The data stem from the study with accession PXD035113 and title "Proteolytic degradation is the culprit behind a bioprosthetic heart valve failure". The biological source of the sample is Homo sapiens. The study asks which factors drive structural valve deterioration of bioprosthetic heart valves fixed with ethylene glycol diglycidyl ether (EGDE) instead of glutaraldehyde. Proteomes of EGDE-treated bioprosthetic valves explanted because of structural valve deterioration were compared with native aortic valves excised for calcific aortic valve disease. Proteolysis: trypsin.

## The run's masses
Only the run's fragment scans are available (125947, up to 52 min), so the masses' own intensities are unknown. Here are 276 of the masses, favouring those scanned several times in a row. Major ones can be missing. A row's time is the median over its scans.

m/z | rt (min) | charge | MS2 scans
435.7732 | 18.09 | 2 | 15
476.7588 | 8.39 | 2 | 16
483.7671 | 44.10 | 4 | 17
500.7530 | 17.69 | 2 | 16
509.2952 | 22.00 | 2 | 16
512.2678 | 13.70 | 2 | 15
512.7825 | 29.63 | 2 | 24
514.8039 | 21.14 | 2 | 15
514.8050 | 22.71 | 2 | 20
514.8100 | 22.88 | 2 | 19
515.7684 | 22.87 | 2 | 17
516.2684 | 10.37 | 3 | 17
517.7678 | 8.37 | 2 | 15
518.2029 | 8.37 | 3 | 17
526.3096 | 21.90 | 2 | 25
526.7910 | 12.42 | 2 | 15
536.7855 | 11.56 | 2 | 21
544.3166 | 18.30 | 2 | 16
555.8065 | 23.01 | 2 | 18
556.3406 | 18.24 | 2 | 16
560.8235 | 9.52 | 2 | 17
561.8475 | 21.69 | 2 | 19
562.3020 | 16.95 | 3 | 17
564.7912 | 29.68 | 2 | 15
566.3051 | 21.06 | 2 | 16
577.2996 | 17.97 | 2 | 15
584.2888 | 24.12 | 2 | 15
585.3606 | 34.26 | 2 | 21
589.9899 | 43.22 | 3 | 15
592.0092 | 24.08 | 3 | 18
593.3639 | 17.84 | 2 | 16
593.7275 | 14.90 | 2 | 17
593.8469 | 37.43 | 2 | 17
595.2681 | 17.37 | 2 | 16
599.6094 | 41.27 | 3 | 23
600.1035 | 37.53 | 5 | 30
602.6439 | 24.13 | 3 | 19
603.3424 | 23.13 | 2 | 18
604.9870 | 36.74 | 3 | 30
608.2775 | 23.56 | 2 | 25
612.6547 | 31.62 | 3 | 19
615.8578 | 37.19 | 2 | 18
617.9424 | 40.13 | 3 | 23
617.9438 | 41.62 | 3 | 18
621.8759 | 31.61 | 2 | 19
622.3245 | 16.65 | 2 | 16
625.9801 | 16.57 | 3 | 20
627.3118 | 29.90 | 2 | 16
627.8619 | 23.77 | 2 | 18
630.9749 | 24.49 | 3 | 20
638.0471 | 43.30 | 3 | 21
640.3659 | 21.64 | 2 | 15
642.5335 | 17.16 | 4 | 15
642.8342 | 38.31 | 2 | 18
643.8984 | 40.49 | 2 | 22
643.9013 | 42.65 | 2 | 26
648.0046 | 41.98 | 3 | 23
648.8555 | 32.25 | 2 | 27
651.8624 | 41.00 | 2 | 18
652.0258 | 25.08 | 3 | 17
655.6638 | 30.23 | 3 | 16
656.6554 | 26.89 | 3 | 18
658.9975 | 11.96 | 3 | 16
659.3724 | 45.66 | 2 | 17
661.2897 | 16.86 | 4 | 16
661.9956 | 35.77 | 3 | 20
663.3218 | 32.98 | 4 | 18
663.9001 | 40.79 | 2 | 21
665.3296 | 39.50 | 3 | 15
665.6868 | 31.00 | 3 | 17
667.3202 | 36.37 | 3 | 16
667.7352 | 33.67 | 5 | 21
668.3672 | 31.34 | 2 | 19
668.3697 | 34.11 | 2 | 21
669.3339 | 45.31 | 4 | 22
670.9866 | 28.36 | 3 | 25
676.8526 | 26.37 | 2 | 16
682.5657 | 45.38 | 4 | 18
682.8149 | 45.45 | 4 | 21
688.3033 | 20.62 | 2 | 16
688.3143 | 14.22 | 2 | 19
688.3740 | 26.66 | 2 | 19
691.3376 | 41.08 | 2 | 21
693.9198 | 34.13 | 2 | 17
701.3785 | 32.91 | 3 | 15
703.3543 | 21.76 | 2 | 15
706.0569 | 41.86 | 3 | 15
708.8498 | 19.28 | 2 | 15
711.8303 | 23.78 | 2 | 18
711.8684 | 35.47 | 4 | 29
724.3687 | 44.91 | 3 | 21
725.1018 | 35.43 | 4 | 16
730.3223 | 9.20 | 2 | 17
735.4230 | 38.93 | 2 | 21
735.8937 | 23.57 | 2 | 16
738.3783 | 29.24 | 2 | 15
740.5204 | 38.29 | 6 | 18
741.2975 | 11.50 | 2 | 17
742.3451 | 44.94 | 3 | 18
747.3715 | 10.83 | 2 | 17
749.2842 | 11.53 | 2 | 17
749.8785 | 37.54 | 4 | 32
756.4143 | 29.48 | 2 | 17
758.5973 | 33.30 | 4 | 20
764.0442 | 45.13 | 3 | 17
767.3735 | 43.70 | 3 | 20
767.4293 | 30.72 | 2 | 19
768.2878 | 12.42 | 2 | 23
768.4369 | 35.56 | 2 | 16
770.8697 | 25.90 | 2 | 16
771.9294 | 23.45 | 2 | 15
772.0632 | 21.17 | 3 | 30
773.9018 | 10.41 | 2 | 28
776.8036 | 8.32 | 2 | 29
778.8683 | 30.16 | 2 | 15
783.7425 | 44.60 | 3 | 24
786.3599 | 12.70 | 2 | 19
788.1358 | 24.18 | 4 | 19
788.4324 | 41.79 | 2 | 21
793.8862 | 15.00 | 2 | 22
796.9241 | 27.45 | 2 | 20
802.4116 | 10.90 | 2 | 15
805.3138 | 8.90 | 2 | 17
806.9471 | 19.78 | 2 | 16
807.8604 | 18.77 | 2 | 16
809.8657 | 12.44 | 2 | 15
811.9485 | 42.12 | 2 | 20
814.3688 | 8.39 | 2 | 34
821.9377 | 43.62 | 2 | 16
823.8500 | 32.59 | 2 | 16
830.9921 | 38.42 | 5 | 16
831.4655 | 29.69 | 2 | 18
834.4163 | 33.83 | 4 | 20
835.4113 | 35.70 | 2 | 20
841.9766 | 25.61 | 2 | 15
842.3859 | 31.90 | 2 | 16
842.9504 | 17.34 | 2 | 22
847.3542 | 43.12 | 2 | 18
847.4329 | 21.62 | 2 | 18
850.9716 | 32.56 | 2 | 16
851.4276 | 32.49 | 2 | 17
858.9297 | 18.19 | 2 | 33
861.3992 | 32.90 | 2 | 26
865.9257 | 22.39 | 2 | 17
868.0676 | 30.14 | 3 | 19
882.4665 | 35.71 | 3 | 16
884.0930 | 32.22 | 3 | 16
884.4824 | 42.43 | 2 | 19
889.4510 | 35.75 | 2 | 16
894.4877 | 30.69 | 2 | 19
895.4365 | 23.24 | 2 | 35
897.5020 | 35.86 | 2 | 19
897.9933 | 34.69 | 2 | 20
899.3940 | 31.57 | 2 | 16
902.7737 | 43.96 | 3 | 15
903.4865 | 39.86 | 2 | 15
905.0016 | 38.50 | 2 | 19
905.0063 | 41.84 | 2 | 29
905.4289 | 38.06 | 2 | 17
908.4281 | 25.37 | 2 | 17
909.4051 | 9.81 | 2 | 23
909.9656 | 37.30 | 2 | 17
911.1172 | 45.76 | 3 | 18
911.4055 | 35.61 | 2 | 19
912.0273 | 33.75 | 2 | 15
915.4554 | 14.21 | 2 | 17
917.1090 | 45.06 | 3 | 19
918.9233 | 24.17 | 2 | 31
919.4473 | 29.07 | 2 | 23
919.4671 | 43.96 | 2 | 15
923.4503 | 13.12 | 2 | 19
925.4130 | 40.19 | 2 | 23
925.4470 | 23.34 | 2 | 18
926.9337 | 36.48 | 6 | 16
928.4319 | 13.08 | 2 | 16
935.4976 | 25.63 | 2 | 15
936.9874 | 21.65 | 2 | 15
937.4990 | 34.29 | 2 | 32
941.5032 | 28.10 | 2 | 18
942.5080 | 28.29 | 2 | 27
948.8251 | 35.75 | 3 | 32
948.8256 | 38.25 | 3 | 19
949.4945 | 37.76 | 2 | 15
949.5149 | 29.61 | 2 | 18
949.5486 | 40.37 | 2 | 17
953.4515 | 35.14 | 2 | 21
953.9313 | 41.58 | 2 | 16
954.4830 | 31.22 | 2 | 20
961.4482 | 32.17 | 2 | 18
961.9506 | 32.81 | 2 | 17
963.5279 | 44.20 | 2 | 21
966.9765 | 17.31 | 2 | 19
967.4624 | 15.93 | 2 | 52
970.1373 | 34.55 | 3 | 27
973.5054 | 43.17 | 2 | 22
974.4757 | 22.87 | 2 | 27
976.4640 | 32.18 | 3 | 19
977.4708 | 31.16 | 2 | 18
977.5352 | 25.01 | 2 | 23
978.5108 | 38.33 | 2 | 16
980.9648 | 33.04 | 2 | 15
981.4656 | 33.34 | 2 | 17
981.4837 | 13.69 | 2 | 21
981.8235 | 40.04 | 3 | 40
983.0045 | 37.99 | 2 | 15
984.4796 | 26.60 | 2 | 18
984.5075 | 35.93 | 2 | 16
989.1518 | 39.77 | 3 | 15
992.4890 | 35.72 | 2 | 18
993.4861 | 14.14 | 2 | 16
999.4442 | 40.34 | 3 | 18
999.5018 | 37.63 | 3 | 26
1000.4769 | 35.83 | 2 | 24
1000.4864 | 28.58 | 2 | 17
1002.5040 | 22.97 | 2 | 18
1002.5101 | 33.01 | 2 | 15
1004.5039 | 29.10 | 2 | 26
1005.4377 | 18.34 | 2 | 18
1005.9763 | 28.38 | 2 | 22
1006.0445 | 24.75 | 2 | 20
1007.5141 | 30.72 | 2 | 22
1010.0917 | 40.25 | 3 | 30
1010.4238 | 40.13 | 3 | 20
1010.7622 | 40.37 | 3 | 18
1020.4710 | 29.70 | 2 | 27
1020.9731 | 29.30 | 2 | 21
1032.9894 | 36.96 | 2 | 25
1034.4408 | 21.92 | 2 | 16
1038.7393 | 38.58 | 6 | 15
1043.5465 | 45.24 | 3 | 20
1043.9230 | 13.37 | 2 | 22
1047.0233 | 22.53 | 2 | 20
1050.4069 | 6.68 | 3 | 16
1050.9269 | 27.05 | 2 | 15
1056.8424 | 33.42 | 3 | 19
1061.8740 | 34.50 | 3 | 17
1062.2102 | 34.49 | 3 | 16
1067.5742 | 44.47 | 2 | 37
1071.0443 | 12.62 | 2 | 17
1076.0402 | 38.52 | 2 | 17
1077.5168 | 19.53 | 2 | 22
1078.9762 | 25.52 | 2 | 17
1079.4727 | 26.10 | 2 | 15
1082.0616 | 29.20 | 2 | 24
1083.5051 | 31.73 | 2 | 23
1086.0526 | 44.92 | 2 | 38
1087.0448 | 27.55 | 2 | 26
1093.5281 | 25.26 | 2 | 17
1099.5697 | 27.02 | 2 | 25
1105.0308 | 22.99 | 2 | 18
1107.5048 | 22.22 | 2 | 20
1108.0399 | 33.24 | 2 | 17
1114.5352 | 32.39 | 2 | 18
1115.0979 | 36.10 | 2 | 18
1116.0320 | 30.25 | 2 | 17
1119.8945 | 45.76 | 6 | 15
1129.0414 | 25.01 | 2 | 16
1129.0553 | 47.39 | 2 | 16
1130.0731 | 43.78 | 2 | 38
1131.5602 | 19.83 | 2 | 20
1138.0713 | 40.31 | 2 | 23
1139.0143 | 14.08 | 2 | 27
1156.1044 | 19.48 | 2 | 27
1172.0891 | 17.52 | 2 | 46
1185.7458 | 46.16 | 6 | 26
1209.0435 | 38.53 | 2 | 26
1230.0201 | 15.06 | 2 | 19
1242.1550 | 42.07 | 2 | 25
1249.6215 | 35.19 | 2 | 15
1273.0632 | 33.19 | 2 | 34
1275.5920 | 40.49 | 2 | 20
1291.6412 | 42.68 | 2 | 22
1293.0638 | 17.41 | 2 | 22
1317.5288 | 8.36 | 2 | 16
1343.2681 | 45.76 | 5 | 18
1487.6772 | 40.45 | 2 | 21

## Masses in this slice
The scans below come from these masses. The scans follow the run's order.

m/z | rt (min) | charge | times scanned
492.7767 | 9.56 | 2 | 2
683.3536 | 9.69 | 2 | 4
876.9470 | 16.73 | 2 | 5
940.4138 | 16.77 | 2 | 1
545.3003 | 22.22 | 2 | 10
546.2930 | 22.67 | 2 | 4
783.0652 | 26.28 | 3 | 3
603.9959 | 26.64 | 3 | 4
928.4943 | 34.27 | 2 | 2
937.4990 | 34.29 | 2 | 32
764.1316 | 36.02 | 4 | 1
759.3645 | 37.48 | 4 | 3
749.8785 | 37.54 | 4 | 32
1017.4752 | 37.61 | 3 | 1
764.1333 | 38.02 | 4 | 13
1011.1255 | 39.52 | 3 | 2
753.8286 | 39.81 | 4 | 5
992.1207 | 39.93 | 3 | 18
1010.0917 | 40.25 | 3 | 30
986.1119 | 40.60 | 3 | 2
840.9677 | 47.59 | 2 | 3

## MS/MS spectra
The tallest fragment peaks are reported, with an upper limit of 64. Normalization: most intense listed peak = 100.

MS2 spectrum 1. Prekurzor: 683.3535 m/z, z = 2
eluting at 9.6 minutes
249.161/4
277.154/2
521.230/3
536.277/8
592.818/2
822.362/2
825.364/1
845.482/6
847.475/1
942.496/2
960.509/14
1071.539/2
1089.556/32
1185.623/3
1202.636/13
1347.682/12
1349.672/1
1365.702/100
Proposed peptide: YLEN[Deamidated]GKDKLER (prob. 0.90)
Fragment ions:
m/z 845.482: y(7)
m/z 960.509: y(8)
m/z 1089.556: y(9)
m/z 1202.636: y(10)
m/z 277.154: b(2)
m/z 942.496: y(8)-H2O
m/z 1071.539: y(9)-H2O
m/z 536.277: y(9)-H2O^2+
m/z 592.818: y(10)-H2O^2+
m/z 249.161: a(2)
m/z 1365.702: precursor

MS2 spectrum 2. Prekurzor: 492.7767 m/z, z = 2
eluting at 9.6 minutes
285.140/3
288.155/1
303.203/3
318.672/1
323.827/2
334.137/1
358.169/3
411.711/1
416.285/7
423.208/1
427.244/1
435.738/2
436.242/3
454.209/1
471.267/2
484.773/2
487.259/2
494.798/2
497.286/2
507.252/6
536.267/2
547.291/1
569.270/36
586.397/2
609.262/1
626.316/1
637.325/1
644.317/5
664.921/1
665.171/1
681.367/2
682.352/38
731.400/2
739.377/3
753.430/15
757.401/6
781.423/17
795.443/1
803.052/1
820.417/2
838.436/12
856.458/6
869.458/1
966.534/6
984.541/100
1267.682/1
Proposed peptide: PRAEDLVGK (prob. 0.98)
Fragment ions:
m/z 303.203: y(3)
m/z 416.285: y(4)
m/z 731.400: y(7)
m/z 569.270: b(5)
m/z 285.140: b(5)^2+
m/z 682.352: b(6)
m/z 781.423: b(7)
m/z 838.436: b(8)
m/z 435.738: y(8)-NH3^2+
m/z 820.417: b(8)-H2O
m/z 753.430: a(7)

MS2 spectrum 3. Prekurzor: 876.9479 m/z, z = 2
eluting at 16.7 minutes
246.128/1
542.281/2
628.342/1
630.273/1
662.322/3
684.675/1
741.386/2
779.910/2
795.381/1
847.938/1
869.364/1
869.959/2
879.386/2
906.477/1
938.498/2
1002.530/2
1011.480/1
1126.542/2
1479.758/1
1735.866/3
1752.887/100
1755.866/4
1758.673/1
Proposed peptide: C[Carbamidomethyl]LPVC[Carbamidomethyl]GKPVNPVEQR (prob. 0.90)
Fragment ions:
m/z 628.342: y(5)
m/z 938.498: y(8)
m/z 1479.758: y(13)
m/z 630.273: b(5)
m/z 246.128: a(2)
m/z 1752.887: precursor

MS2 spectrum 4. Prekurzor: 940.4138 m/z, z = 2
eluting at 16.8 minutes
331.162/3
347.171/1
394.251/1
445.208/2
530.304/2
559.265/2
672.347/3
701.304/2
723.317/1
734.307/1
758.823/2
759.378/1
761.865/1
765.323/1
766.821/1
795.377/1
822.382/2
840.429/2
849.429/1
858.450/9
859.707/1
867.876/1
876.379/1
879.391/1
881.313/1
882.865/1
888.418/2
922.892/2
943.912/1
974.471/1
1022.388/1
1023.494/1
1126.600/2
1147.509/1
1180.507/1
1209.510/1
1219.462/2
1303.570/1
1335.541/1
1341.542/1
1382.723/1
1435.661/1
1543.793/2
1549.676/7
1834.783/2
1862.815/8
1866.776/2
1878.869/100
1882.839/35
Proposed peptide: C[Carbamidomethyl]REILSVDC[Carbamidomethyl]STNNPSQ (prob. 0.90)
Fragment ions:
m/z 331.162: y(3)
m/z 445.208: y(4)
m/z 1022.388: y(9)
m/z 559.265: b(4)
m/z 672.347: b(5)
m/z 759.378: b(6)
m/z 858.450: b(7)
m/z 1549.676: b(13)
m/z 840.429: b(7)-H2O
m/z 1303.570: b(11)-H2O
m/z 766.821: b(13)-NH3^2+

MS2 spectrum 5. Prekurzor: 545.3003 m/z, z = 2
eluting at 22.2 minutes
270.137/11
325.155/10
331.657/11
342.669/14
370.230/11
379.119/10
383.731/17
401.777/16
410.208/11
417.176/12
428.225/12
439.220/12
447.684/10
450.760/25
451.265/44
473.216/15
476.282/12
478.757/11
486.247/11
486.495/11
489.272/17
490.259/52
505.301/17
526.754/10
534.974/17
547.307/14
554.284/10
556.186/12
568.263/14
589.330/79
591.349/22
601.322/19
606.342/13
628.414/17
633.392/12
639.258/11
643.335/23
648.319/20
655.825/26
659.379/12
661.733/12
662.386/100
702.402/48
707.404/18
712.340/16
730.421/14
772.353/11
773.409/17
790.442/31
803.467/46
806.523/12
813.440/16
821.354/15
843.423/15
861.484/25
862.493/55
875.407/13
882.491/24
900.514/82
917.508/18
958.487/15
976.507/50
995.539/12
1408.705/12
Proposed peptide: LDAQASFLPK (prob. 0.99)
Fragment ions:
m/z 591.349: y(5)
m/z 662.386: y(6)
m/z 790.442: y(7)
m/z 861.484: y(8)
m/z 976.507: y(9)

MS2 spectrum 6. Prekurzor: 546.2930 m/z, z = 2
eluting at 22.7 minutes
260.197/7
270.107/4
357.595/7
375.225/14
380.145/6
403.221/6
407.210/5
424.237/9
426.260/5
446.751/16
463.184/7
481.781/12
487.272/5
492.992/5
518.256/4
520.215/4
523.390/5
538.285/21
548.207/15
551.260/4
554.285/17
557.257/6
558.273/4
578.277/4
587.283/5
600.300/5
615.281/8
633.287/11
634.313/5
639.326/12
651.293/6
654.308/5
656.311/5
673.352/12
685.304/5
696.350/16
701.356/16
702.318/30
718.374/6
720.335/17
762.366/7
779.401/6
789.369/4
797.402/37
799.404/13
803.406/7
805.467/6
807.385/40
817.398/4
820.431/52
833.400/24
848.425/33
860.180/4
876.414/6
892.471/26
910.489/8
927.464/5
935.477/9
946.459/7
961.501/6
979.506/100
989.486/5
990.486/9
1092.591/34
Proposed peptide: RP[Oxidation]HFFFPK (prob. 0.25) / RPH[Oxidation]FFFPK (prob. 0.15)
Fragment ions (first sequence):
m/z 935.477: y(7)
m/z 407.210: b(3)
m/z 554.285: b(4)
m/z 701.356: b(5)
m/z 848.425: b(6)
m/z 927.464: b(7)-H2O
m/z 820.431: a(6)

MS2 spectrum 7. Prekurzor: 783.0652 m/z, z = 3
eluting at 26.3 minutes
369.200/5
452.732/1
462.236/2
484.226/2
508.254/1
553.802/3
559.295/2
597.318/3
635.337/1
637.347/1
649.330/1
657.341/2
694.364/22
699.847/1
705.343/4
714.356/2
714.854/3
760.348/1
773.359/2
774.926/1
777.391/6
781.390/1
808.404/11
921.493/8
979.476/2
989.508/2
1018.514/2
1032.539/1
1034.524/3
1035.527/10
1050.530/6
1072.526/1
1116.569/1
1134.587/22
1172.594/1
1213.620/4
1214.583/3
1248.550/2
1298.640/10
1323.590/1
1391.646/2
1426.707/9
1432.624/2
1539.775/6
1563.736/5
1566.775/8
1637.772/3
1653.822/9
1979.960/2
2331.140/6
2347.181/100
Proposed peptide: EGAIHREELVYELNPLDH[Carbamidomethyl]R (prob. 0.70)
Fragment ions:
m/z 369.200: y(2)
m/z 484.226: y(3)
m/z 597.318: y(4)
m/z 694.364: y(5)
m/z 808.404: y(6)
m/z 921.493: y(7)
m/z 1050.530: y(8)
m/z 1213.620: y(9)
m/z 508.254: b(5)
m/z 1035.527: b(9)
m/z 1134.587: b(10)
m/z 649.330: b(11)^2+
m/z 1426.707: b(12)
m/z 1539.775: b(13)
m/z 1653.822: b(14)
m/z 452.732: y(7)-NH3^2+
m/z 1032.539: y(8)-H2O
m/z 1018.514: b(9)-NH3
m/z 1116.569: b(10)-H2O
m/z 559.295: b(10)-NH3^2+
m/z 705.343: b(12)-NH3^2+
m/z 777.391: precursor-NH3^3+
m/z 2347.181: precursor

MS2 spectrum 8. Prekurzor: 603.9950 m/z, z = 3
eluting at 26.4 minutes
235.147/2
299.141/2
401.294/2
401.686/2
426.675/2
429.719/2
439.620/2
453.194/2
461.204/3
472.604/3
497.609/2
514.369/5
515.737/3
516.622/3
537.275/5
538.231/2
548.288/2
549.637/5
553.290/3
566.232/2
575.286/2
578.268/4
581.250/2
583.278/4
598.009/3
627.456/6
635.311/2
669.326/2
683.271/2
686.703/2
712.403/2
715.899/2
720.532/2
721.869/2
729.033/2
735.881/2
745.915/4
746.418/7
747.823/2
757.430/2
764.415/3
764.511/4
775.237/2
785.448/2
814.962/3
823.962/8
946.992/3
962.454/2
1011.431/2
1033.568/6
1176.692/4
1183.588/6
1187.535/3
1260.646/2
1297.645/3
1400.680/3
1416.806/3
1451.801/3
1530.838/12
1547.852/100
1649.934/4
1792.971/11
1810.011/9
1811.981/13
Proposed peptide: YVGGQEH[Carbamidomethyl]FAHLLILR (prob. 0.60)
Fragment ions:
m/z 401.294: y(3)
m/z 514.369: y(4)
m/z 627.456: y(5)
m/z 764.511: y(6)
m/z 1176.692: y(9)
m/z 745.915: y(12)^2+
m/z 497.609: y(12)^3+
m/z 1547.852: y(13)
m/z 516.622: y(13)^3+
m/z 823.962: y(14)^2+
m/z 1530.838: y(13)-NH3
m/z 814.962: y(14)-H2O^2+
m/z 235.147: a(2)

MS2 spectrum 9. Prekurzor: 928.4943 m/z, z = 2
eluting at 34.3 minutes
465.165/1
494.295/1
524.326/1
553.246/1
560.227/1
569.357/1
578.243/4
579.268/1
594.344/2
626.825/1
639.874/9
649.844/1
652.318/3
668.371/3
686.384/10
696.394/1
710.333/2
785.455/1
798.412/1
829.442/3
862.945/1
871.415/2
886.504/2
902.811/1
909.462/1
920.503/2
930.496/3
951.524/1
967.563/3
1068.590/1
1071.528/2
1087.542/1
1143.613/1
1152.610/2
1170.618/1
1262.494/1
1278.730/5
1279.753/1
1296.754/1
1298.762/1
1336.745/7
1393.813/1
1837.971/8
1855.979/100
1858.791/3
Proposed peptide: LFDSDPIT[Dehydrated]VTVPVEVSR (prob. 0.25) / LFDSDPITVT[Dehydrated]VPVEVSR (prob. 0.10)
Fragment ions (first sequence):
m/z 686.384: y(6)
m/z 785.455: y(7)
m/z 886.504: y(8)
m/z 1068.590: y(10)
m/z 1278.730: y(12)
m/z 639.874: y(12)^2+
m/z 798.412: y(15)^2+
m/z 578.243: b(5)
m/z 871.415: b(8)
m/z 1071.528: b(10)
m/z 1170.618: b(11)
m/z 668.371: y(6)-H2O
m/z 967.563: y(9)-H2O
m/z 862.945: y(16)-H2O^2+
m/z 560.227: b(5)-H2O
m/z 1152.610: b(11)-H2O
m/z 1855.979: precursor
m/z 494.295: int PIT[Dehydrated]VT

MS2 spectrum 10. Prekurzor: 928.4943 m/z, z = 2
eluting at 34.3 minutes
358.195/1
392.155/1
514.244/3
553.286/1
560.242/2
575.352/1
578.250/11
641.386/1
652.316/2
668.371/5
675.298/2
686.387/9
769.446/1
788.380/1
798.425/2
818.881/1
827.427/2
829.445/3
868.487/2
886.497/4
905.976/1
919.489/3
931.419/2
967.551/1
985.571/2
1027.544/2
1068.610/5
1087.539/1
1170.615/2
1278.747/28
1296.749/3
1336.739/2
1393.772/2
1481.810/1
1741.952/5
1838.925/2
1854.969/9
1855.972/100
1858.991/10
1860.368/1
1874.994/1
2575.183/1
Proposed peptide: unidentified

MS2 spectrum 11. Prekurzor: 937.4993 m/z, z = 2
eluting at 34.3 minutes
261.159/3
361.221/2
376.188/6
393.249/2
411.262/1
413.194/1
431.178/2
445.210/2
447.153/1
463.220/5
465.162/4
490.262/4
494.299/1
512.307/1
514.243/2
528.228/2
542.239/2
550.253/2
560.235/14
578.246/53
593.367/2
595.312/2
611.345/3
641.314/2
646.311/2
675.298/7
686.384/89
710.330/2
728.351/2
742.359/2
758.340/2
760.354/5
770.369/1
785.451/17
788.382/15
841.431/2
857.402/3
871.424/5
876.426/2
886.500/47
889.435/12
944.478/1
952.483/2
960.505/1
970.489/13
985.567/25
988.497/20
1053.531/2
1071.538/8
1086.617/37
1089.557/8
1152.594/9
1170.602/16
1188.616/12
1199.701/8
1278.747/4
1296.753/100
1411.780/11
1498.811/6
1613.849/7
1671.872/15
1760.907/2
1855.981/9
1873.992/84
Proposed peptide: LFDSDPITVTVPVEVSR (prob. 0.99)
Fragment ions:
m/z 361.221: y(3)
m/z 490.262: y(4)
m/z 686.384: y(6)
m/z 785.451: y(7)
m/z 886.500: y(8)
m/z 985.567: y(9)
m/z 1086.617: y(10)
m/z 1199.701: y(11)
m/z 1296.753: y(12)
m/z 1411.780: y(13)
m/z 1498.811: y(14)
m/z 1613.849: y(15)
m/z 1760.907: y(16)
m/z 261.159: b(2)
m/z 376.188: b(3)
m/z 463.220: b(4)
m/z 578.246: b(5)
m/z 675.298: b(6)
m/z 788.382: b(7)
m/z 889.435: b(8)
m/z 988.497: b(9)
m/z 1089.557: b(10)
m/z 1188.616: b(11)
m/z 1278.747: y(12)-H2O
m/z 445.210: b(4)-H2O
m/z 560.235: b(5)-H2O
m/z 770.369: b(7)-H2O
m/z 871.424: b(8)-H2O
m/z 970.489: b(9)-H2O
m/z 1071.538: b(10)-H2O
m/z 1170.602: b(11)-H2O
m/z 550.253: a(5)
m/z 960.505: a(9)
m/z 1873.992: precursor
m/z 411.262: int PITV
m/z 465.162: int FDSD
m/z 512.307: int PITVT

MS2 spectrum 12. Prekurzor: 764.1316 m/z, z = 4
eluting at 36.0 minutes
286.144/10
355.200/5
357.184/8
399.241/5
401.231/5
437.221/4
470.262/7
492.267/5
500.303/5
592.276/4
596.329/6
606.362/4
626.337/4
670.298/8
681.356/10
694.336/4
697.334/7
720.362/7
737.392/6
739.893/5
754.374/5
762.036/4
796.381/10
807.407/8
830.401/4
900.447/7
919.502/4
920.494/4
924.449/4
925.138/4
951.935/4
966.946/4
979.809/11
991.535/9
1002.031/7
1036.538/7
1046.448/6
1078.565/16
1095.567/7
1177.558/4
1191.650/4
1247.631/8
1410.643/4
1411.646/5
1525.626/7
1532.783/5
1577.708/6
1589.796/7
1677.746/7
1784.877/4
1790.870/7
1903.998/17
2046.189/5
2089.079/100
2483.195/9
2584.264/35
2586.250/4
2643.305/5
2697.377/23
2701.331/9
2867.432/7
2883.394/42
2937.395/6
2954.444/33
Proposed peptide: VADALTNAVAH[Carbamidomethyl]VDDMPNALSALSDLHAHK (prob. 0.30) / VADALTNAVAHVD[Carbamidomethyl]DMPNALSALSDLHAHK (prob. 0.10) / VADALTNAVAHVDD[Carbamidomethyl]MPNALSALSDLHAHK (prob. 0.10) / VADALTNAVAHVDDM[Carbamidomethyl]PNALSALSDLHAHK (prob. 0.05)
Fragment ions (first sequence):
m/z 492.267: y(4)
m/z 807.407: y(7)
m/z 920.494: y(8)
m/z 991.535: y(9)
m/z 1078.565: y(10)
m/z 1191.650: y(11)
m/z 596.329: y(11)^2+
m/z 737.392: y(14)^2+
m/z 2483.195: y(23)
m/z 2584.264: y(24)
m/z 2697.377: y(25)
m/z 2883.394: y(27)
m/z 2954.444: y(28)
m/z 286.144: b(3)
m/z 357.184: b(4)
m/z 470.262: b(5)
m/z 900.447: b(26)^3+
m/z 2937.395: y(28)-NH3
m/z 830.401: b(16)-H2O^2+

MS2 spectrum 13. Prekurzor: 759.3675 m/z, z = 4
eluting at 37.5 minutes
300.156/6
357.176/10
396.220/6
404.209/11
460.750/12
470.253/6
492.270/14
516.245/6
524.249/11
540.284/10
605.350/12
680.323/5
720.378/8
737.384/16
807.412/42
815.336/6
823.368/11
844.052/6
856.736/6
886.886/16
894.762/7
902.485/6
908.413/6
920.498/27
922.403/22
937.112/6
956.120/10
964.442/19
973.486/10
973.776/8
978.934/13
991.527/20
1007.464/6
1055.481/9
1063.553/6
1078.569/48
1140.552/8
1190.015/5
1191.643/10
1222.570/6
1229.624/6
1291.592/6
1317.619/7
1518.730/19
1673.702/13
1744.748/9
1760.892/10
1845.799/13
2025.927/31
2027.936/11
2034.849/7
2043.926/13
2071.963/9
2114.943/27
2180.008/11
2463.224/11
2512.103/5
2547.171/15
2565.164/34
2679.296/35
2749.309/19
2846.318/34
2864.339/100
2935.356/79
Proposed peptide: VADALTNAVAHVDDMPNALSALSDLHAHK with a potassium ion in place of a proton (+37.956 Da); the site is not settled (prob. 0.90)
Fragment ions:
m/z 492.270: y(4)
m/z 605.350: y(5)
m/z 720.378: y(6)
m/z 807.412: y(7)
m/z 404.209: y(7)^2+
m/z 920.498: y(8)
m/z 460.750: y(8)^2+
m/z 991.527: y(9)
m/z 1078.569: y(10)
m/z 1191.643: y(11)
m/z 737.384: y(14)^2+
m/z 2180.008: y(20)
m/z 2565.164: y(24)
m/z 2749.309: y(26)
m/z 2864.339: y(27)
m/z 2935.356: y(28)
m/z 357.176: b(4)
m/z 470.253: b(5)
m/z 1063.553: b(11)
m/z 886.886: b(17)^2+
m/z 922.403: b(18)^2+
m/z 978.934: b(19)^2+
m/z 2043.926: b(20)
m/z 2114.943: b(21)
m/z 902.485: y(8)-H2O
m/z 2547.171: y(24)-H2O
m/z 2846.318: y(27)-H2O
m/z 2025.927: b(20)-H2O
m/z 300.156: int DAL

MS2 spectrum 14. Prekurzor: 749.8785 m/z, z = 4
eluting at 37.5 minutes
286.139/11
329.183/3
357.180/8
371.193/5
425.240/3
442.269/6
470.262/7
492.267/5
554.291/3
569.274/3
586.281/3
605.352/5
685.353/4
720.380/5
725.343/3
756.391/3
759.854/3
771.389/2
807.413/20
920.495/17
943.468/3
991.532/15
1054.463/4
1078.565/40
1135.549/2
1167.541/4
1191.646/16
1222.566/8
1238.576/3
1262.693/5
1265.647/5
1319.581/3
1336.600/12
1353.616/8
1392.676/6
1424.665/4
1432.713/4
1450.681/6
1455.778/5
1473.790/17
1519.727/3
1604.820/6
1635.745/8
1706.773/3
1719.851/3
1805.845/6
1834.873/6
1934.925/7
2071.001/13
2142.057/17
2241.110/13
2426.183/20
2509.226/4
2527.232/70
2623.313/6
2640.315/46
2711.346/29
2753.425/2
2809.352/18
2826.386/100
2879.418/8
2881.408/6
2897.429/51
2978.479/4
Relative to scan 13, the neutral mass is about 37.96 Da lighter. Shared peaks include scan 13's y(4), y(5), y(6), y(7), y(8), y(9), y(10) and y(11). Moved by the same mass: that scan's y(20) to 2142.057, y(24) to 2527.232, y(26) to 2711.346, y(27) to 2826.386, y(28) to 2897.429.
Proposed peptide: VADALTNAVAHVDDMPNALSALSDLHAHK (prob. 0.99)
Fragment ions:
m/z 492.267: y(4)
m/z 605.352: y(5)
m/z 720.380: y(6)
m/z 807.413: y(7)
m/z 920.495: y(8)
m/z 991.532: y(9)
m/z 1078.565: y(10)
m/z 1191.646: y(11)
m/z 1262.693: y(12)
m/z 1473.790: y(14)
m/z 1604.820: y(15)
m/z 1719.851: y(16)
m/z 1834.873: y(17)
m/z 2071.001: y(19)
m/z 2142.057: y(20)
m/z 2241.110: y(21)
m/z 771.389: y(22)^3+
m/z 2426.183: y(23)
m/z 2527.232: y(24)
m/z 2640.315: y(25)
m/z 2711.346: y(26)
m/z 2826.386: y(27)
m/z 2897.429: y(28)
m/z 286.139: b(3)
m/z 357.180: b(4)
m/z 470.262: b(5)
m/z 685.353: b(7)
m/z 756.391: b(8)
m/z 1392.676: b(14)
m/z 1805.845: b(18)
m/z 1455.778: y(14)-H2O
m/z 2509.226: y(24)-H2O
m/z 2623.313: y(25)-NH3
m/z 2809.352: y(27)-NH3
m/z 2879.418: y(28)-H2O
m/z 329.183: a(4)
m/z 442.269: a(5)
m/z 371.193: int ADAL
m/z 554.291: int PNALSA

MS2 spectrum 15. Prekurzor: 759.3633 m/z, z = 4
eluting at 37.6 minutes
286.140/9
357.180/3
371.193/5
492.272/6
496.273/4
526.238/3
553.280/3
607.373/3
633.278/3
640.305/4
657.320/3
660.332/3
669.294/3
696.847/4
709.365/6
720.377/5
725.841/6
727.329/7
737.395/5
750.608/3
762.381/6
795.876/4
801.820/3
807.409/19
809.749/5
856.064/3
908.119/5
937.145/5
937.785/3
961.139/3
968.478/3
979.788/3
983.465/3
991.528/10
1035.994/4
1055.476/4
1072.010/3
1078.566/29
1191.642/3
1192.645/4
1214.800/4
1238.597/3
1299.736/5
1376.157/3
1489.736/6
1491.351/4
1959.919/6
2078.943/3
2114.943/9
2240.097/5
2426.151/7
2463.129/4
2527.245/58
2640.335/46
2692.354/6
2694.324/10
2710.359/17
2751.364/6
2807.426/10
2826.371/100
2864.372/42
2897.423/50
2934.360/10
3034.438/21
Against scan 14, the neutral mass is about 37.94 Da heavier. Recurring here: scan 14's y(6), y(7), y(9), y(10), y(11), y(23), y(24) and y(25). Shifted by that mass: that scan's y(27) to 2864.372.
Proposed peptide: VADALTNAVAHVDDMPNALSALSDLHAHK plus a calcium ion in place of two protons (+37.947 Da), site not determined (prob. 0.90)
Fragment ions:
m/z 492.272: y(4)
m/z 720.377: y(6)
m/z 807.409: y(7)
m/z 991.528: y(9)
m/z 496.273: y(9)^2+
m/z 1078.566: y(10)
m/z 1191.642: y(11)
m/z 737.395: y(14)^2+
m/z 1035.994: y(19)^2+
m/z 2426.151: y(23)
m/z 2527.245: y(24)
m/z 2640.335: y(25)
m/z 2864.372: y(27)
m/z 2114.943: b(21)
m/z 1376.157: b(27)^2+
m/z 2694.324: y(26)-NH3
m/z 3034.438: precursor
m/z 1192.645: y(11) iso1

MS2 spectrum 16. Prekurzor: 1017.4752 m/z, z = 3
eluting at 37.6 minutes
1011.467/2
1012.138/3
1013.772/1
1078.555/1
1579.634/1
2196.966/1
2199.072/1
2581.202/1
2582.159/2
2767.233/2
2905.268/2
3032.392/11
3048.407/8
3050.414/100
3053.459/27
Proposed peptide: VADALTNAVAHVDDM[Oxidation]PNALSALSDLHAHK with a calcium ion in place of two protons (+37.947 Da); the site is not settled (prob. 0.25) / VADALTNAVAHVDDMP[Oxidation]NALSALSDLHAHK plus a calcium ion in place of two protons (+37.947 Da), site not determined (prob. 0.05)
Fragment ions (first sequence):
m/z 1078.555: y(10)
m/z 2581.202: y(24)
m/z 2767.233: b(27)
m/z 1011.467: precursor-H2O^3+
m/z 3050.414: precursor

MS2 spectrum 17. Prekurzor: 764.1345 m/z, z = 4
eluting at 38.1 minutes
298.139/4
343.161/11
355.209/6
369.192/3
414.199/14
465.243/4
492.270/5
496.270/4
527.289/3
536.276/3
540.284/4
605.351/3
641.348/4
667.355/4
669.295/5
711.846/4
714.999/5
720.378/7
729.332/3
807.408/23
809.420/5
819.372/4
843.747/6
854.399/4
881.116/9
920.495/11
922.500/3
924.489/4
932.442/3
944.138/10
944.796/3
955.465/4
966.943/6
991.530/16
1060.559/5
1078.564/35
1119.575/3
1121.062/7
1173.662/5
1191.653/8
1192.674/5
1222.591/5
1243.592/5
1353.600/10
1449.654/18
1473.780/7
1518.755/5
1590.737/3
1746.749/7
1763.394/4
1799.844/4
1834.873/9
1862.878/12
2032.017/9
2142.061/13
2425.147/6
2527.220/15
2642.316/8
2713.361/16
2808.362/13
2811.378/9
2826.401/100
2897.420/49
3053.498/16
Relative to scan 14, this peptide measures about 57.02 Da heavier. The peaks in common include that scan's y(9), y(10), y(11), y(14), y(17), y(24), y(27) and y(28). Shifted by that mass: that scan's b(3) to 343.161, b(4) to 414.199, b(18) to 1862.878.
Proposed peptide: [Carbamidomethyl]-VADALTNAVAHVDDMPNALSALSDLHAHK (prob. 0.70) / VAD[Carbamidomethyl]ALTNAVAHVDDMPNALSALSDLHAHK (prob. 0.15)
Fragment ions (first sequence):
m/z 355.209: y(3)
m/z 492.270: y(4)
m/z 605.351: y(5)
m/z 720.378: y(6)
m/z 807.408: y(7)
m/z 920.495: y(8)
m/z 991.530: y(9)
m/z 496.270: y(9)^2+
m/z 1078.564: y(10)
m/z 1191.653: y(11)
m/z 1473.780: y(14)
m/z 1834.873: y(17)
m/z 1121.062: y(21)^2+
m/z 2527.220: y(24)
m/z 2826.401: y(27)
m/z 2897.420: y(28)
m/z 343.161: b(3)
m/z 414.199: b(4)
m/z 1862.878: b(18)
m/z 1060.559: y(10)-H2O
m/z 2808.362: y(27)-H2O
m/z 3053.498: precursor

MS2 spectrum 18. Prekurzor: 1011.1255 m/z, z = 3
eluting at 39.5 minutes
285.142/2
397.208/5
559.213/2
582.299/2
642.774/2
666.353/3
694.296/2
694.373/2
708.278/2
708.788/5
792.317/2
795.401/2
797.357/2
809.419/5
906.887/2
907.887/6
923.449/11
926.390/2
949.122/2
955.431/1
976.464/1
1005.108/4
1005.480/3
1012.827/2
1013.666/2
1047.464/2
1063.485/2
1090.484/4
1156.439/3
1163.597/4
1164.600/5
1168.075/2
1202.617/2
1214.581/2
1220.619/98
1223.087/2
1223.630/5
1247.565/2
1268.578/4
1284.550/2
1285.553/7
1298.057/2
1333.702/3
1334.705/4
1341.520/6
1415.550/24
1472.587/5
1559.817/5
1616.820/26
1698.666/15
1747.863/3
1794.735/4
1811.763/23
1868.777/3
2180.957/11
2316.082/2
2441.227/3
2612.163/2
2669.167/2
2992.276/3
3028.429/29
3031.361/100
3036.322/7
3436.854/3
Proposed peptide: SHC[Carbamidomethyl]IAEVENDEMPADLPSLAADFVE[Carbamidomethyl]SK (prob. 0.25) / SHC[Carbamidomethyl]IAEVENDEMPADLPSLAADFVESK[Carbamidomethyl] (prob. 0.05) / SHC[Carbamidomethyl]IAEVENDEMPADLPSLAAD[Carbamidomethyl]FVESK (prob. 0.05)
Fragment ions (first sequence):
m/z 666.353: y(5)
m/z 923.449: y(8)
m/z 1220.619: y(11)
m/z 1333.702: y(12)
m/z 1616.820: y(15)
m/z 1747.863: y(16)
m/z 797.357: b(7)
m/z 926.390: b(8)
m/z 642.774: b(11)^2+
m/z 1415.550: b(12)
m/z 708.278: b(12)^2+
m/z 792.317: b(14)^2+
m/z 1698.666: b(15)
m/z 1811.763: b(16)
m/z 1090.484: b(20)^2+
m/z 2612.163: b(24)
m/z 1202.617: y(11)-H2O
m/z 2316.082: y(21)-H2O
m/z 1794.735: b(16)-NH3
m/z 1298.057: b(24)-NH3^2+
m/z 1005.108: precursor-H2O^3+
m/z 3031.361: precursor
m/z 397.208: int PADL
m/z 1334.705: y(12) iso1

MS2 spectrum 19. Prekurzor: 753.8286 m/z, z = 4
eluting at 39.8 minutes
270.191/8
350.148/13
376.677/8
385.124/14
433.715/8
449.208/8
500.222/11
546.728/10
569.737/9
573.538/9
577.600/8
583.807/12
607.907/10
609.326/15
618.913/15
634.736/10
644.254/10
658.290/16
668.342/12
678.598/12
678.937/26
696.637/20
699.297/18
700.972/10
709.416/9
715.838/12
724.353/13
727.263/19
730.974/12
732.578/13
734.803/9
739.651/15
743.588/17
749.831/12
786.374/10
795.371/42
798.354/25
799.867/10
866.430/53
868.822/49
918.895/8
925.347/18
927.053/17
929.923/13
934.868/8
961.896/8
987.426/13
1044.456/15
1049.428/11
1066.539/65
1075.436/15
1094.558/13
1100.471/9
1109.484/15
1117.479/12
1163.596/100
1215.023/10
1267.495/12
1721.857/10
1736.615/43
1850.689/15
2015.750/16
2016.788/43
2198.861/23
Proposed peptide: SHC[Carbamidomethyl]IAEVENDEMPADLPSLAADFVESK and a potassium ion in place of a proton (+37.956 Da), position not fixed by the fragments (prob. 0.40)
Fragment ions:
m/z 609.326: y(5)
m/z 724.353: y(6)
m/z 866.430: y(8)
m/z 433.715: y(8)^2+
m/z 1066.539: y(10)
m/z 1163.596: y(11)
m/z 385.124: b(3)
m/z 727.263: b(12)^2+
m/z 1736.615: b(15)
m/z 868.822: b(15)^2+
m/z 925.347: b(16)^2+
m/z 1109.484: b(20)^2+
m/z 2015.750: b(18)-H2O
m/z 2016.788: b(18)-NH3
m/z 1100.471: b(20)-H2O^2+
m/z 1267.495: b(23)-NH3^2+

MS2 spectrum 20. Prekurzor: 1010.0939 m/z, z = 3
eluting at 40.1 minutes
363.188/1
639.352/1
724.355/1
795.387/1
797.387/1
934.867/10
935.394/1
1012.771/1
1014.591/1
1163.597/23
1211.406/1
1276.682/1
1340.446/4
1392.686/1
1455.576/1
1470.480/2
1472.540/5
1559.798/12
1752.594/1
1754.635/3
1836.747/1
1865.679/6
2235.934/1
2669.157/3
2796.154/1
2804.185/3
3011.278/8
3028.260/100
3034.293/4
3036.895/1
Proposed peptide: SHC[Carbamidomethyl]IAEVENDEM[Oxidation]PADLPSLAADFVESK, carrying a calcium ion in place of two protons (+37.947 Da) at an undetermined site (prob. 0.35) / SH[Oxidation]C[Carbamidomethyl]IAEVENDEMPADLPSLAADFVESK with a calcium ion in place of two protons (+37.947 Da); the site is not settled (prob. 0.05)
Fragment ions (first sequence):
m/z 363.188: y(3)
m/z 724.355: y(6)
m/z 795.387: y(7)
m/z 1163.597: y(11)
m/z 1276.682: y(12)
m/z 1559.798: y(15)
m/z 2804.185: y(25)
m/z 1752.594: b(15)
m/z 1865.679: b(16)

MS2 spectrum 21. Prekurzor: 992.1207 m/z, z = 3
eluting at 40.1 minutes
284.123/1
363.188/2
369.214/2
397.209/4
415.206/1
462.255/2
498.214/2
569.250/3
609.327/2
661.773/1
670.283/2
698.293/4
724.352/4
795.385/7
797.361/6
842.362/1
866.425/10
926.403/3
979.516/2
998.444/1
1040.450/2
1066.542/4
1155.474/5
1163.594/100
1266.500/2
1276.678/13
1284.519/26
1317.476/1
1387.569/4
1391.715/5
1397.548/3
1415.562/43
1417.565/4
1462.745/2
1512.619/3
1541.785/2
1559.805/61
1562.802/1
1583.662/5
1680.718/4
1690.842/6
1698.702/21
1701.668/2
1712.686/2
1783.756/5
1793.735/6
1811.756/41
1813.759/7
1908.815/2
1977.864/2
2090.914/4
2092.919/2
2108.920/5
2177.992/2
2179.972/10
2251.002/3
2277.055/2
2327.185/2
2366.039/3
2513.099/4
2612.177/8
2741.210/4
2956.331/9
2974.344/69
Proposed peptide: SHC[Carbamidomethyl]IAEVENDEMPADLPSLAADFVESK (prob. 0.99)
Fragment ions:
m/z 363.188: y(3)
m/z 462.255: y(4)
m/z 609.327: y(5)
m/z 724.352: y(6)
m/z 795.385: y(7)
m/z 866.425: y(8)
m/z 979.516: y(9)
m/z 1066.542: y(10)
m/z 1163.594: y(11)
m/z 1276.678: y(12)
m/z 1391.715: y(13)
m/z 1462.745: y(14)
m/z 1559.805: y(15)
m/z 1690.842: y(16)
m/z 2177.992: y(20)
m/z 2277.055: y(21)
m/z 498.214: b(4)
m/z 569.250: b(5)
m/z 698.293: b(6)
m/z 797.361: b(7)
m/z 926.403: b(8)
m/z 1040.450: b(9)
m/z 1155.474: b(10)
m/z 1284.519: b(11)
m/z 1415.562: b(12)
m/z 1512.619: b(13)
m/z 1583.662: b(14)
m/z 1811.756: b(16)
m/z 1908.815: b(17)
m/z 2108.920: b(19)
m/z 2179.972: b(20)
m/z 2251.002: b(21)
m/z 2366.039: b(22)
m/z 2513.099: b(23)
m/z 2612.177: b(24)
m/z 2741.210: b(25)
m/z 1541.785: y(15)-H2O
m/z 1266.500: b(11)-H2O
m/z 1397.548: b(12)-H2O
m/z 1793.735: b(16)-H2O
m/z 2090.914: b(19)-H2O
m/z 1387.569: a(12)
m/z 1783.756: a(16)
m/z 2974.344: precursor
m/z 284.123: int PAD
m/z 369.214: int PSLA
m/z 397.209: int PADL

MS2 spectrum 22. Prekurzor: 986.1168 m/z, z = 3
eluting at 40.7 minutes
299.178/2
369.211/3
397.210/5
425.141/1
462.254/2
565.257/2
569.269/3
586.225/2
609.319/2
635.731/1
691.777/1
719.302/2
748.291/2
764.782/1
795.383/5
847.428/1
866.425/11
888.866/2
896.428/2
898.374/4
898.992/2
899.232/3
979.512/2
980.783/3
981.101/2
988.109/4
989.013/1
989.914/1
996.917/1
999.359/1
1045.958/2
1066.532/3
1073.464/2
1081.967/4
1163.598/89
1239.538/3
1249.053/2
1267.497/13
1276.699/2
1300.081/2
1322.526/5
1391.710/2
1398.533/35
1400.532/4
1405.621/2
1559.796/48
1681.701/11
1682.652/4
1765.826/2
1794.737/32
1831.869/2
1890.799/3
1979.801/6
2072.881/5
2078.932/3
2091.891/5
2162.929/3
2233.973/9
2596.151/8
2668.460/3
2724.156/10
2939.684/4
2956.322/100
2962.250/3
Proposed peptide: SHC[Carbamidomethyl]IAE[Dehydrated]VENDEMPADLPSLAADFVESK (prob. 0.10) / S[Dehydrated]HC[Carbamidomethyl]IAEVENDEMPADLPSLAADFVESK (prob. 0.05) / SHC[Carbamidomethyl]IAEVE[Dehydrated]NDEMPADLPSLAADFVESK (prob. 0.05) / SHC[Carbamidomethyl]IAEVENDE[Dehydrated]MPADLPSLAADFVESK (prob. 0.05)
Fragment ions (first sequence):
m/z 462.254: y(4)
m/z 609.319: y(5)
m/z 795.383: y(7)
m/z 866.425: y(8)
m/z 979.512: y(9)
m/z 1066.532: y(10)
m/z 1163.598: y(11)
m/z 1276.699: y(12)
m/z 1391.710: y(13)
m/z 1559.796: y(15)
m/z 1890.799: b(17)
m/z 1045.958: b(19)^2+
m/z 1405.621: b(26)^2+
m/z 888.866: b(16)-NH3^2+
m/z 2072.881: b(19)-H2O
m/z 1239.538: b(23)-NH3^2+
m/z 2956.322: precursor
m/z 369.211: int PSLA
m/z 397.210: int PADL

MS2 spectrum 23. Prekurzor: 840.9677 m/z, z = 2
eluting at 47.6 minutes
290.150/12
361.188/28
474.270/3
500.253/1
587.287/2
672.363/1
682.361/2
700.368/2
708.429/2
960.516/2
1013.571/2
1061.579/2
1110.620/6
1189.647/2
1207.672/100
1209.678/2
Proposed peptide: [Carbamyl]-VFAIPPSFASIFLTK (prob. 0.35)
Fragment ions:
m/z 708.429: y(6)
m/z 1013.571: y(9)
m/z 1110.620: y(10)
m/z 1207.672: y(11)
m/z 290.150: b(2)
m/z 361.188: b(3)
m/z 474.270: b(4)
m/z 500.253: int PPSFA
m/z 587.287: int PPSFAS

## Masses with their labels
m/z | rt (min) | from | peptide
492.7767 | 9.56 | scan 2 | PRAEDLVGK
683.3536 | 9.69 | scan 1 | YLEN[Deamidated]GKDKLER
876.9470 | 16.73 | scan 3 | C[Carbamidomethyl]LPVC[Carbamidomethyl]GKPVNPVEQR
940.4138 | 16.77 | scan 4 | C[Carbamidomethyl]REILSVDC[Carbamidomethyl]STNNPSQ
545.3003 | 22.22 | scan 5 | LDAQASFLPK
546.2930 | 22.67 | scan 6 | RP[Oxidation]HFFFPK (only a guess)
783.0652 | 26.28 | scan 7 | EGAIHREELVYELNPLDH[Carbamidomethyl]R (uncertain)
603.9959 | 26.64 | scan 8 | YVGGQEH[Carbamidomethyl]FAHLLILR (uncertain)
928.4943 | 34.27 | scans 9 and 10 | LFDSDPIT[Dehydrated]VTVPVEVSR (only a guess)
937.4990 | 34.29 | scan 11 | LFDSDPITVTVPVEVSR
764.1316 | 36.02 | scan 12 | VADALTNAVAH[Carbamidomethyl]VDDMPNALSALSDLHAHK (only a guess)
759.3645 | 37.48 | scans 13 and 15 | VADALTNAVAHVDDMPNALSALSDLHAHK plus a potassium ion in place of a proton (+37.956 Da), site not determined
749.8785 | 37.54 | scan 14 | VADALTNAVAHVDDMPNALSALSDLHAHK
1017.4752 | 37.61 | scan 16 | VADALTNAVAHVDDM[Oxidation]PNALSALSDLHAHK with a calcium ion in place of two protons (+37.947 Da); the site is not settled (only a guess)
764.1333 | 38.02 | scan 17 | [Carbamidomethyl]-VADALTNAVAHVDDMPNALSALSDLHAHK (site uncertain)
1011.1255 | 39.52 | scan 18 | SHC[Carbamidomethyl]IAEVENDEMPADLPSLAADFVE[Carbamidomethyl]SK (only a guess)
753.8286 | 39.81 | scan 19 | SHC[Carbamidomethyl]IAEVENDEMPADLPSLAADFVESK with a potassium ion in place of a proton (+37.956 Da) (unlocalised) (only a guess)
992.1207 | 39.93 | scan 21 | SHC[Carbamidomethyl]IAEVENDEMPADLPSLAADFVESK
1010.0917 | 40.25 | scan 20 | SHC[Carbamidomethyl]IAEVENDEM[Oxidation]PADLPSLAADFVESK, carrying a calcium ion in place of two protons (+37.947 Da) at an undetermined site (only a guess)
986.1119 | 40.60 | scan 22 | SHC[Carbamidomethyl]IAE[Dehydrated]VENDEMPADLPSLAADFVESK (only a guess)
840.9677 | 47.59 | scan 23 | [Carbamyl]-VFAIPPSFASIFLTK (only a guess)